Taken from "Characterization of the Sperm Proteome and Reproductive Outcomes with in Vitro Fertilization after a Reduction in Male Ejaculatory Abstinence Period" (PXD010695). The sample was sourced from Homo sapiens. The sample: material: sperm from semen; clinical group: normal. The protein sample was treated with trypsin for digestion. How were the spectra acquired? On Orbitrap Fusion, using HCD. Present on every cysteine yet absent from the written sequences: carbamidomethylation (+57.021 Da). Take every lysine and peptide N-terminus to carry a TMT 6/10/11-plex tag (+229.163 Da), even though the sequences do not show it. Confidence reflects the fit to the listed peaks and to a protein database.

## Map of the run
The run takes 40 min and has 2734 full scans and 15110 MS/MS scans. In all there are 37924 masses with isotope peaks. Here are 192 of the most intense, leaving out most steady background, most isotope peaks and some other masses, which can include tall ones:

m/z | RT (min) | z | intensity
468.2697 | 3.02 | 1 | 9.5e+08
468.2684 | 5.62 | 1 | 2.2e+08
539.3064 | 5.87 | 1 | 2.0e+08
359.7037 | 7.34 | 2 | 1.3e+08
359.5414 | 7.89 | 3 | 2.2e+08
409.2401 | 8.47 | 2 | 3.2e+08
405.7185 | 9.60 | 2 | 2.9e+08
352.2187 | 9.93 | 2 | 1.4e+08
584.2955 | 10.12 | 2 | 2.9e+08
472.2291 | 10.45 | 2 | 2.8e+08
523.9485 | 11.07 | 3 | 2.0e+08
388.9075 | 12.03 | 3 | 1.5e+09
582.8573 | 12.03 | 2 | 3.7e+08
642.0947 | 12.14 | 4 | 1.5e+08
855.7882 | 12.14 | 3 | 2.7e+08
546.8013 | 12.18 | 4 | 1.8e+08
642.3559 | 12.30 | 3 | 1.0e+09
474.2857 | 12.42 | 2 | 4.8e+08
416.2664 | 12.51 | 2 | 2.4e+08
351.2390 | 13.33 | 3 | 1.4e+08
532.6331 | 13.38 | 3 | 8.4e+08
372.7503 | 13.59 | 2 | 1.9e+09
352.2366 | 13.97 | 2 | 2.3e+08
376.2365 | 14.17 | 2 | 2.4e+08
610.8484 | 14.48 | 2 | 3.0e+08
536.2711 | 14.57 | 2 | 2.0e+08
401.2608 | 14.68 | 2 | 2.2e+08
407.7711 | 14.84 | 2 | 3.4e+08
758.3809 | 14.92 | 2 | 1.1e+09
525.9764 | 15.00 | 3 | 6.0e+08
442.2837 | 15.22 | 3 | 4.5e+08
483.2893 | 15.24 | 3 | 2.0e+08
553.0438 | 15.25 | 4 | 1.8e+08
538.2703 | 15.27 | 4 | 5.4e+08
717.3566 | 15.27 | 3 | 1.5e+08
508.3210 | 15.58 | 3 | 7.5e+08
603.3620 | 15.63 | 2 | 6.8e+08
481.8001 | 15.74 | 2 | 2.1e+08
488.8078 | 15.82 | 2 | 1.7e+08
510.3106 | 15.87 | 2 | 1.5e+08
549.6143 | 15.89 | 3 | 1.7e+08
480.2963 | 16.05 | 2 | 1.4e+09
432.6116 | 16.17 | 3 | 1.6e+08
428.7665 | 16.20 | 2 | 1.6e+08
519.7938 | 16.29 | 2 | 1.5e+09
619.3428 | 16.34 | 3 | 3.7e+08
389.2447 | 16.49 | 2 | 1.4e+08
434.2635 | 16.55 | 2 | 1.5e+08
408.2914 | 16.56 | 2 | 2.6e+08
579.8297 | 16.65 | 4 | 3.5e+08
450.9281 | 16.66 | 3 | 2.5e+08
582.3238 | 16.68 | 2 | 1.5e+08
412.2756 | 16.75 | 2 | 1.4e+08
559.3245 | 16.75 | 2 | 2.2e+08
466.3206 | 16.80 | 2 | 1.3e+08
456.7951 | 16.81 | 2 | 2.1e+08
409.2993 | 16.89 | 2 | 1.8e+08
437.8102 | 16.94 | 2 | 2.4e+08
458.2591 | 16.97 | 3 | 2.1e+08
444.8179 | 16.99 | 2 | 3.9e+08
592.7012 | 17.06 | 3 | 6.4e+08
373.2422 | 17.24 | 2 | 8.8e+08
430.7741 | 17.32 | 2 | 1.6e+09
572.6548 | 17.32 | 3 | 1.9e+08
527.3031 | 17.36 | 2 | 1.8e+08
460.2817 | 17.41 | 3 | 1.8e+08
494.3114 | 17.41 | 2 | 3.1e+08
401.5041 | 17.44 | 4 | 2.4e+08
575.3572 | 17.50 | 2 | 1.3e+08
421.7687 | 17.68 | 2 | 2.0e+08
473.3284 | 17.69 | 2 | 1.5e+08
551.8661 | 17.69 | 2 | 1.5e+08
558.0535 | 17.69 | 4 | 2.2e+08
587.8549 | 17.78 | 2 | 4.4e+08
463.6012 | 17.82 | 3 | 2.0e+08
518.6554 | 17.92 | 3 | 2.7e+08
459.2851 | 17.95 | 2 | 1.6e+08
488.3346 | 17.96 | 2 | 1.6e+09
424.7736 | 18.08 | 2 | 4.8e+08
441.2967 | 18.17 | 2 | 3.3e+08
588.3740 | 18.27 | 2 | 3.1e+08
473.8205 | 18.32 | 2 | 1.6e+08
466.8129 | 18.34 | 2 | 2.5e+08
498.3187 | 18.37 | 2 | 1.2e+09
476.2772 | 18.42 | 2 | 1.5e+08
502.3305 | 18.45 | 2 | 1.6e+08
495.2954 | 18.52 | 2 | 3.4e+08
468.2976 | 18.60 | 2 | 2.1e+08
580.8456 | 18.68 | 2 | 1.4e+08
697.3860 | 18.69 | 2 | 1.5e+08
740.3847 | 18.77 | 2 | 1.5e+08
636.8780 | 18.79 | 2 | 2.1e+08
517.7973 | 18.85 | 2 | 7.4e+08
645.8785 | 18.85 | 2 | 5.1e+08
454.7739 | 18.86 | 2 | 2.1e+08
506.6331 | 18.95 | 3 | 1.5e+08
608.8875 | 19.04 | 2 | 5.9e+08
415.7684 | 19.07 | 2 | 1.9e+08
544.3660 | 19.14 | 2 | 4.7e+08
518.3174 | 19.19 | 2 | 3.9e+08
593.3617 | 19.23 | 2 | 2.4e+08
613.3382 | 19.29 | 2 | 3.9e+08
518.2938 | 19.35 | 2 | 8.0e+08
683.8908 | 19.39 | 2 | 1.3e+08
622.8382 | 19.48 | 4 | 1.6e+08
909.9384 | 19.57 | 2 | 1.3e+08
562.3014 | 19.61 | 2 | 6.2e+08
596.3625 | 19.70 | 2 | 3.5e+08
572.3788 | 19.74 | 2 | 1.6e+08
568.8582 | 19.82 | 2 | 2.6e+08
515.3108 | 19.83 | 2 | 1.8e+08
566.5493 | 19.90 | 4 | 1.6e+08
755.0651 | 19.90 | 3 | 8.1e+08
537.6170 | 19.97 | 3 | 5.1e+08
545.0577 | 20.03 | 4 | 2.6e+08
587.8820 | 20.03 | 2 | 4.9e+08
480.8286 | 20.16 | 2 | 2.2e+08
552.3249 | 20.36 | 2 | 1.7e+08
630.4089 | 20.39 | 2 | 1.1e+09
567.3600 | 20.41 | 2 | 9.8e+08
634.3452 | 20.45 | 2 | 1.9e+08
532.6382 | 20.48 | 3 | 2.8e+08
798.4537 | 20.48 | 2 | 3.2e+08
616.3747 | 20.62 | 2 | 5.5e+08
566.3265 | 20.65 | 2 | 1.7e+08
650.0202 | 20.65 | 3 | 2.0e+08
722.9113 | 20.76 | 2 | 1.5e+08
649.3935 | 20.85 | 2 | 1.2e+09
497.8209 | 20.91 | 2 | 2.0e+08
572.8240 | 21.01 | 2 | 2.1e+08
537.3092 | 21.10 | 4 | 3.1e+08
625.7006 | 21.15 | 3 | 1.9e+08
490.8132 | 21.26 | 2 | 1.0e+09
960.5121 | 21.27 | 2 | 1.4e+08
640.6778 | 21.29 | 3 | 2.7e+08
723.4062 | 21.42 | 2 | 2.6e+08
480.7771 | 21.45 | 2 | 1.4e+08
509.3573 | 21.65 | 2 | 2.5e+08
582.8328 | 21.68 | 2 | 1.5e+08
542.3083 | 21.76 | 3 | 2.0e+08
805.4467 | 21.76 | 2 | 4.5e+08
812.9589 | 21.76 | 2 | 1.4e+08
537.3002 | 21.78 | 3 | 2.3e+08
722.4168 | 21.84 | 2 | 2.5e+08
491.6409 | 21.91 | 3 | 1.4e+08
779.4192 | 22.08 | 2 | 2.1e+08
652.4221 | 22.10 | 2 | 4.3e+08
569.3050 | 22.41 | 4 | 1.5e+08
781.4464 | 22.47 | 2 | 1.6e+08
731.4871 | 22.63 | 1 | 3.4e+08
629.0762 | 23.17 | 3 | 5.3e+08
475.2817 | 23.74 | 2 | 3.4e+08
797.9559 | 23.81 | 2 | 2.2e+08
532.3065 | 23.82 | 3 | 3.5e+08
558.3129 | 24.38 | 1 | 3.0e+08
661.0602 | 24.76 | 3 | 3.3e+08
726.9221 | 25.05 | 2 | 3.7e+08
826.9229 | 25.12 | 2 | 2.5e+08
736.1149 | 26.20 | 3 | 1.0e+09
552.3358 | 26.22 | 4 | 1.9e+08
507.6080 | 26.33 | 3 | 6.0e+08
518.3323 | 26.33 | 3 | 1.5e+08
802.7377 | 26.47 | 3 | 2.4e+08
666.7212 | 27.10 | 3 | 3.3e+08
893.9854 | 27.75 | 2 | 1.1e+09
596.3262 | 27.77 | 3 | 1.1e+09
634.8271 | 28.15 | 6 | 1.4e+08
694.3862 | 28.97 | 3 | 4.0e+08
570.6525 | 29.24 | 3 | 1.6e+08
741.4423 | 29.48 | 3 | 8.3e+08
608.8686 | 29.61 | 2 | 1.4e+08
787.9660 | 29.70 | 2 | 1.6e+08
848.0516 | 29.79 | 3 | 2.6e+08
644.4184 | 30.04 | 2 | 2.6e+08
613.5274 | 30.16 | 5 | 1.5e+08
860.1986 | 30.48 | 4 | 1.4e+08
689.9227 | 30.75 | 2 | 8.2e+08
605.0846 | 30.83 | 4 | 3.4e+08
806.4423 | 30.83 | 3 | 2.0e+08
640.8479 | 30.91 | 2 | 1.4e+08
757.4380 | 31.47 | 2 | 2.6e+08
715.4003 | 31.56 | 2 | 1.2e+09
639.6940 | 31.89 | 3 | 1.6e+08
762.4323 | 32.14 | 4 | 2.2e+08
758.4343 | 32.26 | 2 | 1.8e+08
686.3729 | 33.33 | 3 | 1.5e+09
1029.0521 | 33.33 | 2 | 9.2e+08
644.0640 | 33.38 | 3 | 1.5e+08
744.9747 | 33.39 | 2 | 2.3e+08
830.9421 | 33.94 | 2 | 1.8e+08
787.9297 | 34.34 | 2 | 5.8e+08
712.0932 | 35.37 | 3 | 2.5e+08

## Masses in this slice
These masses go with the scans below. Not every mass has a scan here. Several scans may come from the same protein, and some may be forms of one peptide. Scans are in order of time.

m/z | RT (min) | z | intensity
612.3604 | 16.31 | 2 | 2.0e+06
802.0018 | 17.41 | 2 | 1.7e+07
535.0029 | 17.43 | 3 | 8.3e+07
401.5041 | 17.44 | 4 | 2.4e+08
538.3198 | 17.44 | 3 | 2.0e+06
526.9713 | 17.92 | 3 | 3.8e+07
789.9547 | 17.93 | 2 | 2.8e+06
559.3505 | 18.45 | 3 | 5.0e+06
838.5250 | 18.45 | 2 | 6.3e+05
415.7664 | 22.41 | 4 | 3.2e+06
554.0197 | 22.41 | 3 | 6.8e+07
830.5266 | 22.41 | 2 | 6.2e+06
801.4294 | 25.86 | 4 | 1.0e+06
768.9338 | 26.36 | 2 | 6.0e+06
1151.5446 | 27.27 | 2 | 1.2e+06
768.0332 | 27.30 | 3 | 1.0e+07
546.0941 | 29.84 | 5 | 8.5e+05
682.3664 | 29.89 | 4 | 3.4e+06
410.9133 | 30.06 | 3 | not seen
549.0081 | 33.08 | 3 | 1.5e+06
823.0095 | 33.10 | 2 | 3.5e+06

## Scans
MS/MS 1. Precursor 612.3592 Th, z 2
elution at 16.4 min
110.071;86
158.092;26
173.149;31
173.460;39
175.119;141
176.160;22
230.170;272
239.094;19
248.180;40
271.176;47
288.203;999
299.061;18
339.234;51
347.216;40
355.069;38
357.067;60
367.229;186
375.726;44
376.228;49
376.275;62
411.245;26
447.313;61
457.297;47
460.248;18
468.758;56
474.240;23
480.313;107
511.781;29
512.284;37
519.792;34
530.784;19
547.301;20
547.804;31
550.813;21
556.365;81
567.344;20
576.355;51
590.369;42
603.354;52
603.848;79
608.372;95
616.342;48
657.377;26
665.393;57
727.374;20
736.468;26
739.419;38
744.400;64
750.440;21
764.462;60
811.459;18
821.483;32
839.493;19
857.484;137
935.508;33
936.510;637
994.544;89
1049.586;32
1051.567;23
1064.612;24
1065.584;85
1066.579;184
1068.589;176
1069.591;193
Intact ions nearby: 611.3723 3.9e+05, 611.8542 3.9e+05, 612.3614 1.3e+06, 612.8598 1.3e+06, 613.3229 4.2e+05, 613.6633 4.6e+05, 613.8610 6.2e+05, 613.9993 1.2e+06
Interpreted peaks:
- y(1) +R, 175.119
- y(2) +L, 288.203
- y(4) +GD, 460.248
- y(6) +GV, 616.342
- y(7) +Q, 744.400
- y(8) +L, 857.484
- b(1) +H, 367.229
- b(2) +L, 480.313
- b(3) +Q, 608.372
- b(4) +G, 665.393
- b(5) +V, 764.462
- b(6) +G, 821.483
- b(6)++, 411.245
- b(7) +D, 936.510
- b(7)++, 468.758
- b(8) +L, 1049.586
- y(1)-NH3, 158.092
- y(2)-NH3, 271.176
- y(7)-NH3, 727.374
- a(1), 339.234
- a(5), 736.468
- parent-H2O++, 603.354
- parent-NH3++, 603.848
- Imm-H, 110.071
- whole tag, 230.170
Potential peptides:
- HLQGVGDLR | 99%

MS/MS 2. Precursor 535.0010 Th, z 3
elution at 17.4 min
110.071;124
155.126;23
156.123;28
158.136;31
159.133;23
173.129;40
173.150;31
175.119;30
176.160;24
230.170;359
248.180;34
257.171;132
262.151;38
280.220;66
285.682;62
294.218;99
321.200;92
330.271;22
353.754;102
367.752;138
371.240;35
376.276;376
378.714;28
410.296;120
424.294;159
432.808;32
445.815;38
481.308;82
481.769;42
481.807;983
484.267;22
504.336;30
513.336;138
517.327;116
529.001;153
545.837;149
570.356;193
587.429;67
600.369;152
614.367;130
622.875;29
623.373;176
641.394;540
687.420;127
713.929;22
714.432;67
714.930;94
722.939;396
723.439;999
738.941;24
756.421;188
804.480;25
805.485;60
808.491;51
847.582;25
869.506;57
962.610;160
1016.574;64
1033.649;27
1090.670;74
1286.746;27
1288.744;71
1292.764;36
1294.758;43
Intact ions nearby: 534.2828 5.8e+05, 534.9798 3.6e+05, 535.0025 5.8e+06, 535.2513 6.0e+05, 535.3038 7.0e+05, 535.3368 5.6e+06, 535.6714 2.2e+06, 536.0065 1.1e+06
Interpreted peaks:
- y(1) +K, 376.276
- y(2) +H, 513.336
- y(2)++, 257.171
- y(3) +G, 570.356
- y(3)++, 285.682
- y(4) +A, 641.394
- y(4)++, 321.200
- y(5) +D, 756.421
- y(5)++, 378.714
- y(6) +L, 869.506
- y(7) +F, 1016.574
- b(1) +K, 587.429
- b(1)++, 294.218
- b(2)++ +F, 367.752
- b(3) +L, 847.582
- b(3)++, 424.294
- b(4) +D, 962.610
- b(4)++, 481.807
- b(5) +A, 1033.649
- b(5)++, 517.327
- b(6) +G, 1090.670
- b(6)++, 545.837
- b(7)++ +H, 614.367
- parent-H2O+++, 529.001
- Imm-H, 110.071
- whole tag, 230.170
Potential peptides:
- KFLDAGHK | 99%

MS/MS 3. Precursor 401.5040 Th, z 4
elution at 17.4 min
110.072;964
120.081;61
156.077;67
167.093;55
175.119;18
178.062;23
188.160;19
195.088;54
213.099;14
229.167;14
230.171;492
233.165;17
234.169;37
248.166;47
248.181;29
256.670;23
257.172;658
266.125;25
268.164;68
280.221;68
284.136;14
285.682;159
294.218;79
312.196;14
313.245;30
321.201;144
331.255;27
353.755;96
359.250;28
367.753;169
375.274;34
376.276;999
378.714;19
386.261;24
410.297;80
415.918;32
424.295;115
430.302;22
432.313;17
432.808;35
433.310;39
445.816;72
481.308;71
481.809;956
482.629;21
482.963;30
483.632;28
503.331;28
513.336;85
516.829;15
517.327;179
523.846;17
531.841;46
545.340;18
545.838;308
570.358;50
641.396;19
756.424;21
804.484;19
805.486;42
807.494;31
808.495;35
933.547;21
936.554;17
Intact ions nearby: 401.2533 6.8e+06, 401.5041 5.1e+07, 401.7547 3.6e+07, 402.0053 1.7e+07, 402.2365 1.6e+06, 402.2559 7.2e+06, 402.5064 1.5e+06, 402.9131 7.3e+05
Same neutral mass as scan 2, in a different charge state and at about the same time. The peaks in common include scan 2's y(2), y(2)++, y(3), y(3)++, y(4), y(4)++, y(5) and y(5)++.
Interpreted peaks:
- y(1) +K, 376.276
- y(2) +H, 513.336
- y(2)++, 257.172
- y(3) +G, 570.358
- y(3)++, 285.682
- y(4) +A, 641.396
- y(4)++, 321.201
- y(5) +D, 756.424
- y(5)++, 378.714
- b(1)++ +K, 294.218
- b(2)++ +F, 367.753
- b(3)++ +L, 424.295
- b(4)++ +D, 481.809
- b(5)++ +A, 517.327
- b(6)++ +G, 545.838
- y(1)-NH3, 359.250
- internal GH-CO, 167.093
- internal GH, 195.088
- internal AGH, 266.125
- Imm-H, 110.072
- Imm-F, 120.081
- whole tag, 230.171
Potential peptides:
- KFLDAGHK | 99%

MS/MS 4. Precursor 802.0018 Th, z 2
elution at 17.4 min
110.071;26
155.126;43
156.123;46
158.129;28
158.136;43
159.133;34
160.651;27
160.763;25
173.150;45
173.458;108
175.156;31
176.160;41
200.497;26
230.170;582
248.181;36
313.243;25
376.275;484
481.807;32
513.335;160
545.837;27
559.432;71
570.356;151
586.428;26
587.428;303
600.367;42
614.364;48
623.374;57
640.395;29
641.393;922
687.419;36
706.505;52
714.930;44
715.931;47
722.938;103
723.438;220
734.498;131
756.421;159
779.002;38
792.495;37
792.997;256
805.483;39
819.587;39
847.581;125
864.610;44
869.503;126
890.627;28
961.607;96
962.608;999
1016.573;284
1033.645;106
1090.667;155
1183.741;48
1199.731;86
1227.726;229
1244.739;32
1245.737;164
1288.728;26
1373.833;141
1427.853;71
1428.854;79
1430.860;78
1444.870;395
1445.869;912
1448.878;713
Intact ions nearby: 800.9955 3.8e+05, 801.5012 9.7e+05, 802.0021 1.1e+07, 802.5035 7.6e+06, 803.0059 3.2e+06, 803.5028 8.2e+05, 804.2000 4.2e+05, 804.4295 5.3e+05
The same neutral mass as scan 3, in a different charge state and at about the same time. The peaks in common include scan 3's b(4)++, b(6)++, y(1), y(2), y(3), y(4) and y(5).
Interpreted peaks:
- y(1) +K, 376.275
- y(2) +H, 513.335
- y(3) +G, 570.356
- y(4) +A, 641.393
- y(5) +D, 756.421
- y(6) +L, 869.503
- y(7) +F, 1016.573
- b(1) +K, 587.428
- b(2) +F, 734.498
- b(3) +L, 847.581
- b(4) +D, 962.608
- b(4)++, 481.807
- b(5) +A, 1033.645
- b(6) +G, 1090.667
- b(6)++, 545.837
- b(7) +H, 1227.726
- b(7)++, 614.364
- a(1), 559.432
- a(2), 706.505
- a(3), 819.587
- a(7), 1199.731
- parent-H2O++, 792.997
- Imm-H, 110.071
- whole tag, 230.170
Potential peptides:
- KFLDAGHK | 99%

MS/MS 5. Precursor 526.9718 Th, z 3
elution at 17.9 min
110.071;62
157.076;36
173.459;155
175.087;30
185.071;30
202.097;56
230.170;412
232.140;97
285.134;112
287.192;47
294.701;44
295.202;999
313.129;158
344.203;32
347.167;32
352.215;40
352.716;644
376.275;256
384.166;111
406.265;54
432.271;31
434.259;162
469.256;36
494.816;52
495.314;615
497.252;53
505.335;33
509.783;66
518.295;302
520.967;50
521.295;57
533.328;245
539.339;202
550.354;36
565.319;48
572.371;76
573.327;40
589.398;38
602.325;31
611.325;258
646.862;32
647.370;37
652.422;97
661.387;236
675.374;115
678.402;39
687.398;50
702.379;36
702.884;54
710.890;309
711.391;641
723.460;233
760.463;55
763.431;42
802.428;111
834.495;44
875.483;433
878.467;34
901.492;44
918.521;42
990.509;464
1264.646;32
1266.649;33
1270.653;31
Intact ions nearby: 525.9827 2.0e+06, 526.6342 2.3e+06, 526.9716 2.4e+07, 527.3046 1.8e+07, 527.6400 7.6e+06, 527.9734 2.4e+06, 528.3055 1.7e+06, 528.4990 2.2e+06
Interpreted peaks:
- y(1) +K, 376.275
- y(3) +GR, 589.398
- y(3)++, 295.202
- y(4)++ +D, 352.716
- y(6) +VD, 918.521
- y(8)++ +VQ, 573.327
- y(9)++ +F, 646.862
- b(1) +G, 287.192
- b(2) +F, 434.259
- b(3) +V, 533.328
- b(4) +Q, 661.387
- b(5) +V, 760.463
- b(6) +D, 875.483
- b(7) +D, 990.509
- b(9)++ +GR, 602.325
- y(3)-NH3, 572.371
- y(4)-NH3, 687.398
- y(4)-NH3++, 344.203
- y(5)-NH3, 802.428
- y(6)-NH3, 901.492
- a(2), 406.265
- a(3), 505.335
- parent-H2O+++, 520.967
- parent-NH3+++, 521.295
- whole tag, 230.170
Potential peptides:
- GFVQVDDGRK | 99%

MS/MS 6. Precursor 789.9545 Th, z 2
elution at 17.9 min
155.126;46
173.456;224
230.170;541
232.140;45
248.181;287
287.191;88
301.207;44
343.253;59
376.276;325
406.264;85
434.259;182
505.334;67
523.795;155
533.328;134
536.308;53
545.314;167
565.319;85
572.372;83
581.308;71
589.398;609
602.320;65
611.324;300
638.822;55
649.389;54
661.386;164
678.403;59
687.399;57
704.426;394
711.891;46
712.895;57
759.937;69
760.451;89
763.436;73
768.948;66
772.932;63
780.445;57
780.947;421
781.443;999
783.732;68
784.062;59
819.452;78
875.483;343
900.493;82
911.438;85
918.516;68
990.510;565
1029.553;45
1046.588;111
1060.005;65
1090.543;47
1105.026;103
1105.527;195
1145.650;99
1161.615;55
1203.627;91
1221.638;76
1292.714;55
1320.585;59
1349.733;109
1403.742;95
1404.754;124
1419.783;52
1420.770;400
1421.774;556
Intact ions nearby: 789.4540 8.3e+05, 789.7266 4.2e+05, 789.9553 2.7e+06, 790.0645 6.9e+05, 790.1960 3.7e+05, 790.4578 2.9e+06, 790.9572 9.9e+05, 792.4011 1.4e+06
Same neutral mass as scan 5, in a different charge state and at about the same time. Shared peaks include that scan's b(4), b(5), b(6), b(7), b(9)++, y(1), y(3) and y(6).
Interpreted peaks:
- y(1) +K, 376.276
- y(3) +GR, 589.398
- y(4) +D, 704.426
- y(5) +D, 819.452
- y(6) +V, 918.516
- y(7) +Q, 1046.588
- y(7)++, 523.795
- y(8) +V, 1145.650
- y(9) +F, 1292.714
- b(1) +G, 287.191
- b(2) +F, 434.259
- b(3) +V, 533.328
- b(4) +Q, 661.386
- b(5) +V, 760.451
- b(6) +D, 875.483
- b(7) +D, 990.510
- b(9) +GR, 1203.627
- b(9)++, 602.320
- y(3)-NH3, 572.372
- y(4)-NH3, 687.399
- y(7)-NH3, 1029.553
- a(2), 406.264
- a(3), 505.334
- parent-H2O++, 780.947
- parent-NH3++, 781.443
- whole tag, 230.170
Potential peptides:
- GFVQVDDGRK | 99%

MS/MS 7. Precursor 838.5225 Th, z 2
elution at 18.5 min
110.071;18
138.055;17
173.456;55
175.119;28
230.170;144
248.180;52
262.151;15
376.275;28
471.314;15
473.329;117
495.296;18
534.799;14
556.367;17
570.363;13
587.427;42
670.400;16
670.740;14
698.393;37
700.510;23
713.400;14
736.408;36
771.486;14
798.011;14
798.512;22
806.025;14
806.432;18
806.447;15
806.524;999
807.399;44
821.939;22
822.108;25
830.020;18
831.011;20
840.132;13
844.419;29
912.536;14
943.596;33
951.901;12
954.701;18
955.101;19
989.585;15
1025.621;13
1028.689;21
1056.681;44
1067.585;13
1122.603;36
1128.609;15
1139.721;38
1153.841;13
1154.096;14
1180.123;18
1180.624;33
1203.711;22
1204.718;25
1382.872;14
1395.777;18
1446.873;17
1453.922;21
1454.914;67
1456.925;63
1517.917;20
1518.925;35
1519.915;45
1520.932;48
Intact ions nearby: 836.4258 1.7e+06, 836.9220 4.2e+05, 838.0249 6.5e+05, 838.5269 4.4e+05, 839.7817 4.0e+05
Interpreted peaks:
- y(1) +K, 376.275
- y(2) +P, 473.329
- b(1) +K, 587.427
- b(2) +I, 700.510
- b(4) +NE, 943.596
- b(5) +L, 1056.681
- b(6) +M[Oxidation], 1203.711
- y(3)-CH4SO, 556.367
- y(6)-CH4SO, 912.536
- y(7)-CH4SO, 1025.621
- b(6)-CH4SO, 1139.721
- a(5), 1028.689
- parent-CH4SO++, 806.524
- whole tag, 230.170
- b(6) 13C, 1204.718
Potential peptides:
- KINELM[Oxidation]PK | 90%

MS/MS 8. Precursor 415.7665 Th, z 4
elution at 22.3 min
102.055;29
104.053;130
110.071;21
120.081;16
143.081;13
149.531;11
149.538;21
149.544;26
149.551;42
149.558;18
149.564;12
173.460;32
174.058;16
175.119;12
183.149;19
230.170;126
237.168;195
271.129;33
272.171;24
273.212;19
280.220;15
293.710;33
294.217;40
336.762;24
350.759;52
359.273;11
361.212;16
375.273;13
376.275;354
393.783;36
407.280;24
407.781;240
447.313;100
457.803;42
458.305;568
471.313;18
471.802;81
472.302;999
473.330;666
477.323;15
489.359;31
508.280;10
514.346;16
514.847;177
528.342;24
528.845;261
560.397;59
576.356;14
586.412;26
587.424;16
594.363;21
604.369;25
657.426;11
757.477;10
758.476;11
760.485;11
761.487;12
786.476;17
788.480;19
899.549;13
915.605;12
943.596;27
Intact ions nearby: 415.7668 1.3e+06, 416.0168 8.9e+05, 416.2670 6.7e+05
Relative to scan 7, the neutral mass is about 15.99 Da lighter. Shared peaks include scan 7's b(1), b(4), y(1) and y(2).
Interpreted peaks:
- y(1) +K, 376.275
- y(2) +P, 473.330
- y(2)++, 237.168
- y(3) +M, 604.369
- b(1) +K, 587.424
- b(1)++, 294.217
- b(2)++ +I, 350.759
- b(3)++ +N, 407.781
- b(4) +E, 943.596
- b(4)++, 472.302
- b(5)++ +L, 528.845
- b(6)++ +M, 594.363
- a(4), 915.605
- Imm-E, 102.055
- Imm-M, 104.053
- whole tag, 230.170
Potential peptides:
- KINELMPK | 99%

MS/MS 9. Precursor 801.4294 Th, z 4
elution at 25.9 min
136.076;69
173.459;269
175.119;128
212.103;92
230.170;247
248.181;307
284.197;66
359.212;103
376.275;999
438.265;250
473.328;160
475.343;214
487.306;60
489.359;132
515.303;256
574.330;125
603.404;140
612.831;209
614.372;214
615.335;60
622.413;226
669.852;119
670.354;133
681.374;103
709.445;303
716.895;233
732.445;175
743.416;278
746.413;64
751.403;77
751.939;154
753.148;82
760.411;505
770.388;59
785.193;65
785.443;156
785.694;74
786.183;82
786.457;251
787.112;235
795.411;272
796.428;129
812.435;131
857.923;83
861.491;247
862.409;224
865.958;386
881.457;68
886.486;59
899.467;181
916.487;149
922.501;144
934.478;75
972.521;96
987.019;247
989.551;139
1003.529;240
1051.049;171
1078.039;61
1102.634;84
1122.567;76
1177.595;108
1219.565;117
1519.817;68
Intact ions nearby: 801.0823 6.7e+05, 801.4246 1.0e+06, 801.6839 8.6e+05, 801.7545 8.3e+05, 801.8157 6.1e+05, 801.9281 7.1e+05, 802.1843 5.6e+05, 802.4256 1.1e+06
Interpreted peaks:
- y(1) +K, 376.275
- y(2) +L, 489.359
- y(3) +N, 603.404
- y(4) +E, 732.445
- y(5) +E, 861.491
- y(6) +Q, 989.551
- y(7) +L, 1102.634
- b(8)++, 681.374
- b(9)++ +A, 716.895
- b(10) +S, 1519.817
- b(10)++, 760.411
- b(12)++ +PN, 865.958
- b(13)++ +L, 922.501
- b(14)++ +E, 987.019
- b(15)++ +Q, 1051.049
- y(6)-NH3, 972.521
- y(17)-NH3++, 1078.039
- b(10)-H2O++, 751.403
- whole tag, 230.170
Potential peptides:
- LKNCGCLGASPNLEQLQEENLK | 90%

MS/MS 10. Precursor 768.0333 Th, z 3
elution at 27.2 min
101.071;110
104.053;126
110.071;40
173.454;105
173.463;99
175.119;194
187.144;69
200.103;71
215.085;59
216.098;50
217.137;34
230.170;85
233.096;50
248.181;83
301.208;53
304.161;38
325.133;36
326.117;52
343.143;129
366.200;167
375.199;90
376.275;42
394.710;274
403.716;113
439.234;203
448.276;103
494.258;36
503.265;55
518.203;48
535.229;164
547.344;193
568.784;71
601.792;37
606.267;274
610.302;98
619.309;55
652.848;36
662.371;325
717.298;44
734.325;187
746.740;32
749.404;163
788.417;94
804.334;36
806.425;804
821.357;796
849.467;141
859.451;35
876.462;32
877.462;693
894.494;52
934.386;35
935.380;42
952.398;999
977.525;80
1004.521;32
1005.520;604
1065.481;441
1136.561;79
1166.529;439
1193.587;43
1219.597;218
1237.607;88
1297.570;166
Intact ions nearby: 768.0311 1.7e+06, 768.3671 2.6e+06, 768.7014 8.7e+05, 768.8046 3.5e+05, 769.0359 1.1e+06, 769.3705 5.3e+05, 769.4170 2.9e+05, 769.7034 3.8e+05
Interpreted peaks:
- y(1) +R, 175.119
- y(2) +E, 304.161
- y(3) +A, 375.199
- y(4) +C, 535.229
- y(5) +A, 606.267
- y(6) +Q, 734.325
- y(7) +S, 821.357
- y(8) +M, 952.398
- y(9) +I, 1065.481
- y(10) +T, 1166.529
- y(11) +M, 1297.570
- b(1) +A, 301.208
- b(2) +F, 448.276
- b(3) +V, 547.344
- b(4) +D, 662.371
- b(5) +S, 749.404
- b(6) +G, 806.425
- b(7) +A, 877.462
- b(8) +Q, 1005.520
- b(9) +M, 1136.561
- b(10) +T, 1237.607
- y(4)-NH3, 518.203
- y(6)-NH3, 717.298
- y(7)-NH3, 804.334
- y(8)-H2O, 934.386
- y(8)-NH3, 935.380
- b(6)-H2O, 788.417
- b(7)-H2O, 859.451
- b(10)-H2O, 1219.597
- a(7), 849.467
- a(8), 977.525
- internal AQ, 200.103
- internal MT-H2O, 215.085
- internal SQ, 216.098
- internal MT, 233.096
- Imm-Q, 101.071
- Imm-M, 104.053
- whole tag, 230.170
Potential peptides:
- AFVDSGAQMTIMSQACAER | 99%

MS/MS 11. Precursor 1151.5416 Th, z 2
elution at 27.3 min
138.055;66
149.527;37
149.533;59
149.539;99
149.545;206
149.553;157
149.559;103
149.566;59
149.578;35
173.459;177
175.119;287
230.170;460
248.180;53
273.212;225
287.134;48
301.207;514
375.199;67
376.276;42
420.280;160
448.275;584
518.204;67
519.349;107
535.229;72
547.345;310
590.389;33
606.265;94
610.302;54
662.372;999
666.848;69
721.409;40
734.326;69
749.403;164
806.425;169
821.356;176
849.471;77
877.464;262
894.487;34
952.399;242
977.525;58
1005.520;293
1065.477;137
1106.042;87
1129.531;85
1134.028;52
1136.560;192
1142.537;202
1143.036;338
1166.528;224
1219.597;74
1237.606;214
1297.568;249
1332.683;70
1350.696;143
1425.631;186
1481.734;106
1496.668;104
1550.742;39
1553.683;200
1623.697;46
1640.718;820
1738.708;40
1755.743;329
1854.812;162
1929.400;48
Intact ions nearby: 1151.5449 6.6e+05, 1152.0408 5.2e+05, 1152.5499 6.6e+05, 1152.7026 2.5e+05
Same neutral mass as scan 10, in a different charge state and at about the same time. The peaks in common include that scan's y(4), y(5), y(6), y(7), y(8), y(9), y(10) and y(11).
Interpreted peaks:
- y(1) +R, 175.119
- y(3) +AE, 375.199
- y(4) +C, 535.229
- y(5) +A, 606.265
- y(6) +Q, 734.326
- y(7) +S, 821.356
- y(8) +M, 952.399
- y(9) +I, 1065.477
- y(10) +T, 1166.528
- y(11) +M, 1297.568
- y(12) +Q, 1425.631
- y(13) +A, 1496.668
- y(14) +G, 1553.683
- y(15) +S, 1640.718
- y(16) +D, 1755.743
- y(17) +V, 1854.812
- b(1) +A, 301.207
- b(2) +F, 448.275
- b(3) +V, 547.345
- b(4) +D, 662.372
- b(5) +S, 749.403
- b(6) +G, 806.425
- b(7) +A, 877.464
- b(8) +Q, 1005.520
- b(9) +M, 1136.560
- b(10) +T, 1237.606
- b(11) +I, 1350.696
- b(12) +M, 1481.734
- y(2)-NH3, 287.134
- y(4)-NH3, 518.204
- y(15)-NH3, 1623.697
- y(16)-NH3, 1738.708
- b(10)-H2O, 1219.597
- b(11)-H2O, 1332.683
- b(13)-H2O, 1550.742
- a(1), 273.212
- a(2), 420.280
- a(3), 519.349
- a(5), 721.409
- a(7), 849.471
- a(8), 977.525
- parent-H2O++, 1142.537
- parent-NH3++, 1143.036
- whole tag, 230.170
Potential peptides:
- AFVDSGAQMTIMSQACAER | 99%

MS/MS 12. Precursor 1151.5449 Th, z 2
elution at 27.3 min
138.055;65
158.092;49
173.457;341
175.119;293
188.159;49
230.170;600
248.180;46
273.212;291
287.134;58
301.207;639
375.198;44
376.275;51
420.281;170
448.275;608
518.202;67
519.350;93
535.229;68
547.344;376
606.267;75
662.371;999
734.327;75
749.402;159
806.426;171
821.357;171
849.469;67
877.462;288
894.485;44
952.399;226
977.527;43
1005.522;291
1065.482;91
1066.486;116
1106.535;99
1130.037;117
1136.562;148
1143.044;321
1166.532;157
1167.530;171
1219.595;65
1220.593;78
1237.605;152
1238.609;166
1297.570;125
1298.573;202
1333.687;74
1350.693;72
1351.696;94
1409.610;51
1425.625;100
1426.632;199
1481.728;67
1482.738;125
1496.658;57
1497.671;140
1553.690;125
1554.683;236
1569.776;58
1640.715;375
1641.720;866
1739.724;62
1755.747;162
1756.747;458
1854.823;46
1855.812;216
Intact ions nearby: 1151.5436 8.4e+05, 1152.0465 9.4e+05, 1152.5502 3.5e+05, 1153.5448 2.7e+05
Same neutral mass as scan 10, at another charge and at about the same time. The peaks in common include that scan's y(4), y(5), y(6), y(7), y(8), y(9), y(10) and y(11).
Interpreted peaks:
- y(1) +R, 175.119
- y(3) +AE, 375.198
- y(4) +C, 535.229
- y(5) +A, 606.267
- y(6) +Q, 734.327
- y(7) +S, 821.357
- y(8) +M, 952.399
- y(9) +I, 1065.482
- y(10) +T, 1166.532
- y(11) +M, 1297.570
- y(12) +Q, 1425.625
- y(13) +A, 1496.658
- y(14) +G, 1553.690
- y(15) +S, 1640.715
- y(16) +D, 1755.747
- y(17) +V, 1854.823
- b(1) +A, 301.207
- b(2) +F, 448.275
- b(3) +V, 547.344
- b(4) +D, 662.371
- b(5) +S, 749.402
- b(6) +G, 806.426
- b(7) +A, 877.462
- b(8) +Q, 1005.522
- b(9) +M, 1136.562
- b(10) +T, 1237.605
- b(11) +I, 1350.693
- b(12) +M, 1481.728
- y(1)-NH3, 158.092
- y(2)-NH3, 287.134
- y(4)-NH3, 518.202
- b(10)-H2O, 1219.595
- b(10)-NH3, 1220.593
- a(1), 273.212
- a(2), 420.281
- a(3), 519.350
- a(7), 849.469
- a(8), 977.527
- whole tag, 230.170
- y(9) 13C, 1066.486
- y(10) 13C, 1167.530
- b(10) 13C, 1238.609
- b(11) 13C, 1351.696
Potential peptides:
- AFVDSGAQMTIMSQACAER | 99%

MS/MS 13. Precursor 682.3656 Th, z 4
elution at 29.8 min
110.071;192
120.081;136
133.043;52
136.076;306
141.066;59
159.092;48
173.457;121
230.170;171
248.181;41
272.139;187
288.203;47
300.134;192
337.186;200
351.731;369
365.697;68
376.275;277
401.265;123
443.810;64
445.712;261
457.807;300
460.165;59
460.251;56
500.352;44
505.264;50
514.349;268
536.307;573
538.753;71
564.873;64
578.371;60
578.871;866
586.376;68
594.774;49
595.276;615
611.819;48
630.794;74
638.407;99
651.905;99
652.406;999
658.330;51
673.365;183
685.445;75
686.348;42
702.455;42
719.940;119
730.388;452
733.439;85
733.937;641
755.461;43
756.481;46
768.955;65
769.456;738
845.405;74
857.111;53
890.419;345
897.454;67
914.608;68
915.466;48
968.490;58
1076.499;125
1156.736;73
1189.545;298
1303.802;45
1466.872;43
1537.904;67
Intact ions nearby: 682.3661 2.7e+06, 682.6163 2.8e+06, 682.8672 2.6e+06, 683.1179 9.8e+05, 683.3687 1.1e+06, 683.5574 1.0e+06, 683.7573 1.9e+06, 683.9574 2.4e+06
Interpreted peaks:
- y(1) +K, 376.275
- y(2) +C, 536.307
- y(3) +H, 673.365
- y(3)++, 337.186
- y(4) +G, 730.388
- y(4)++, 365.697
- y(5) +C, 890.419
- y(5)++, 445.712
- y(6) +W, 1076.499
- y(6)++, 538.753
- y(7) +P[Oxidation], 1189.545
- y(7)++, 595.276
- y(8)++ +A, 630.794
- b(2) +KD, 702.455
- b(2)++, 351.731
- b(3)++ +V, 401.265
- b(4) +L, 914.608
- b(4)++, 457.807
- b(5)++ +I, 514.349
- b(6) +E, 1156.736
- b(6)++, 578.871
- b(7) +F, 1303.802
- b(7)++, 652.406
- b(8) +Y, 1466.872
- b(8)++, 733.937
- b(9) +A, 1537.904
- b(9)++, 769.456
- internal P[Oxidation]W-CO, 272.139
- internal P[Oxidation]W, 300.134
- internal P[Oxidation]WC, 460.165
- Imm-H, 110.071
- Imm-F, 120.081
- Imm-C(cam), 133.043
- Imm-Y, 136.076
- Imm-W, 159.092
- whole tag, 230.170
Potential peptides:
- KDVLIEFYAP[Oxidation]WCGHCK | 85%

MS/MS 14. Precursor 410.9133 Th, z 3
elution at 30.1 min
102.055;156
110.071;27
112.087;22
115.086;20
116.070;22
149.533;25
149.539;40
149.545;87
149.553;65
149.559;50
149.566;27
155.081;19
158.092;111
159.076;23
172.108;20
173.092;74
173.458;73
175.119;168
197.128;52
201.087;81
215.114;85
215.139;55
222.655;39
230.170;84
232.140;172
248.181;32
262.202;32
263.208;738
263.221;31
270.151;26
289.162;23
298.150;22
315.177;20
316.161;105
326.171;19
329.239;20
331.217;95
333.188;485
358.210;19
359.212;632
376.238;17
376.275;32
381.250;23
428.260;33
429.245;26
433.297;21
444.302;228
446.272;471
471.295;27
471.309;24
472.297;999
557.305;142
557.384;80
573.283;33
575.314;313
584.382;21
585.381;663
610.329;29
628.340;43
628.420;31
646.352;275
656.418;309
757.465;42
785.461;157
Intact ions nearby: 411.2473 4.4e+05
Interpreted peaks:
- y(1) +R, 175.119
- y(2) +G, 232.140
- y(3) +T, 333.188
- y(4) +L, 446.272
- y(5) +E, 575.314
- y(6) +A, 646.352
- b(1) +E, 359.212
- b(2) +I, 472.297
- b(3) +L, 585.381
- b(4) +A, 656.418
- b(5) +E, 785.461
- y(1)-NH3, 158.092
- y(2)-NH3, 215.114
- y(3)-H2O, 315.177
- y(3)-NH3, 316.161
- y(4)-H2O, 428.260
- y(4)-NH3, 429.245
- y(5)-H2O, 557.305
- y(6)-H2O, 628.340
- a(1), 331.217
- a(2), 444.302
- a(3), 557.384
- a(4), 628.420
- a(5), 757.465
- internal TG, 159.076
- internal AE-CO, 173.092
- internal LT-H2O, 197.128
- internal AE, 201.087
- internal LT, 215.139
- Imm-E, 102.055
- Imm-R-NH3, 112.087
- whole tag, 230.170
Potential peptides:
- EILAELTGR | 99%

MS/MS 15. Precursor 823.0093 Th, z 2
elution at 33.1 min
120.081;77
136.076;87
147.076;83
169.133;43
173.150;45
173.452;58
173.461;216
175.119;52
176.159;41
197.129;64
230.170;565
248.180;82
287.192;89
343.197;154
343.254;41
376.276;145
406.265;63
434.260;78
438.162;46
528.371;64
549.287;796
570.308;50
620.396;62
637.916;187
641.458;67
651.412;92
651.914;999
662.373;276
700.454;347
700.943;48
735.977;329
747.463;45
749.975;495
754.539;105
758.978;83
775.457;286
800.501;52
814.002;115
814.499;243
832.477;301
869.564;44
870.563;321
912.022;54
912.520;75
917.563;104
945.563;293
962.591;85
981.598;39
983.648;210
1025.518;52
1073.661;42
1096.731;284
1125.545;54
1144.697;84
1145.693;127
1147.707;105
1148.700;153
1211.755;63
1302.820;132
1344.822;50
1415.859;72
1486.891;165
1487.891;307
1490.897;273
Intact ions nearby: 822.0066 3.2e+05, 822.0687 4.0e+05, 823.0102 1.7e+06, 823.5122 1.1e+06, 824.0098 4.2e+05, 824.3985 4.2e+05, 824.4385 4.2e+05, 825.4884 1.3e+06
Interpreted peaks:
- y(1) +Q, 147.076
- y(3) +PV, 343.197
- y(4) +K, 700.454
- y(6) +GI, 870.563
- y(7) +L, 983.648
- y(8) +I, 1096.731
- y(9) +D, 1211.755
- b(1) +G, 287.192
- b(2) +F, 434.260
- b(3) +D, 549.287
- b(4) +I, 662.373
- b(5) +L, 775.457
- b(6) +G, 832.477
- b(7) +I, 945.563
- b(8) +K, 1302.820
- b(8)++, 651.914
- b(10)++ +PV, 749.975
- a(2), 406.265
- a(5), 747.463
- a(7), 917.563
- parent-H2O++, 814.002
- parent-NH3++, 814.499
- internal PV-CO, 169.133
- internal PV, 197.129
- internal GIK, 528.371
- internal LGIK, 641.458
- Imm-F, 120.081
- whole tag, 230.170
Potential peptides:
- GFDILGIKPVQ | 99%

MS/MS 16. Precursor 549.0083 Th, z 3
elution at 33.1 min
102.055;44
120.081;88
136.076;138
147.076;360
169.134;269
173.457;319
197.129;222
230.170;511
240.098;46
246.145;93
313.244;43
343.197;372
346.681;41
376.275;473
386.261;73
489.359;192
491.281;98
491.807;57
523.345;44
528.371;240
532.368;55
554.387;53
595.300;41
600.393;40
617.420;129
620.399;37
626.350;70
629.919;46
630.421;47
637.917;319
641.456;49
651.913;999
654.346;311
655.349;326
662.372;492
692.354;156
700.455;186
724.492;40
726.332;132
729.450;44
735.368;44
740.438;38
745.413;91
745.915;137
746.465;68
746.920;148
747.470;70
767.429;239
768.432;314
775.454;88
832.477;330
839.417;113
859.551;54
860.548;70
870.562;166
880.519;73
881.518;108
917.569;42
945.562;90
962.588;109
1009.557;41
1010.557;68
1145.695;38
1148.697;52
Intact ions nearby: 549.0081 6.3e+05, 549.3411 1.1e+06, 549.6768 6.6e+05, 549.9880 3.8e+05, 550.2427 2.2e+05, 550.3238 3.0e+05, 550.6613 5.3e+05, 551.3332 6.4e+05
Same neutral mass as scan 15, in a different charge state and at about the same time. The peaks in common include scan 15's b(5), b(6), b(7), b(8)++, y(1), y(3), y(4) and y(6).
Interpreted peaks:
- y(1) +Q, 147.076
- y(2) +V, 246.145
- y(3) +P, 343.197
- y(4) +K, 700.455
- y(6) +GI, 870.562
- b(4), 662.372
- b(5) +L, 775.454
- b(6) +G, 832.477
- b(7) +I, 945.562
- b(8)++ +K, 651.913
- a(7), 917.569
- internal GIK, 528.371
- internal KPV, 554.387
- internal LGIK, 641.456
- Imm-F, 120.081
- whole tag, 230.170
Potential peptides:
- GFDILGIKPVQ | 99%

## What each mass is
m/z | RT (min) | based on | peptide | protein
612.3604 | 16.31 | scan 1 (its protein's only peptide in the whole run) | HLQGVGDLR | FAM81B (rests on one peptide)
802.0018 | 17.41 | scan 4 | KFLDAGHK | PDIA3
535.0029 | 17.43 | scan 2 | KFLDAGHK | PDIA3
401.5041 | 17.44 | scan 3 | KFLDAGHK | PDIA3
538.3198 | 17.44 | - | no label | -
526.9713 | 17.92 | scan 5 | GFVQVDDGRK | RARS1
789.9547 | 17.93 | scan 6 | GFVQVDDGRK | RARS1
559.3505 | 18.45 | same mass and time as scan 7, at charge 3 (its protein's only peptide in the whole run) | KINELM[Oxidation]PK | MANF (rests on one peptide)
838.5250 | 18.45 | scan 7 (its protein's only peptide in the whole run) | KINELM[Oxidation]PK | MANF (rests on one peptide)
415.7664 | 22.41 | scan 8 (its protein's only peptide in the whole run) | KINELMPK | MANF (rests on one peptide)
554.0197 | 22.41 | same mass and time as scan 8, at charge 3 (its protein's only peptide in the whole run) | KINELMPK | MANF (rests on one peptide)
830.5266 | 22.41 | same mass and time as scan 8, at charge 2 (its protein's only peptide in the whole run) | KINELMPK | MANF (rests on one peptide)
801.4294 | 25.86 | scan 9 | LKNCGCLGASPNLEQLQEENLK | RARS1
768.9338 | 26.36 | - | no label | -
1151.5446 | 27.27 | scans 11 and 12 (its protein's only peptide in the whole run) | AFVDSGAQMTIMSQACAER | DDI1 (or a close relative) (rests on one peptide)
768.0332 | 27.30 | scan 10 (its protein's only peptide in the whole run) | AFVDSGAQMTIMSQACAER | DDI1 (or a close relative) (rests on one peptide)
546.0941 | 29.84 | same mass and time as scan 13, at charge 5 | KDVLIEFYAP[Oxidation]WCGHCK | PDIA3 (or a close relative)
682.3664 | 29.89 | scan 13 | KDVLIEFYAP[Oxidation]WCGHCK | PDIA3 (or a close relative)
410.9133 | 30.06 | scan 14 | EILAELTGR | PDHA1
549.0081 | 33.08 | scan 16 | GFDILGIKPVQ | RARS1
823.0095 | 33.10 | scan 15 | GFDILGIKPVQ | RARS1

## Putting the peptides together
- Scans 2, 3, 4 and 13: 2 peptides of Protein disulfide-isomerase A3 (PDIA3, P30101). These scans cover residues 289-296 and 395-410 of its 505 residues. 1 of the peptides could also come from a close relative.
- Scans 5, 6, 9, 15 and 16: 3 peptides of Arginine--tRNA ligase, cytoplasmic (RARS1, P54136). These scans cover residues 29-50, 353-362 and 648-658 of its 660 residues.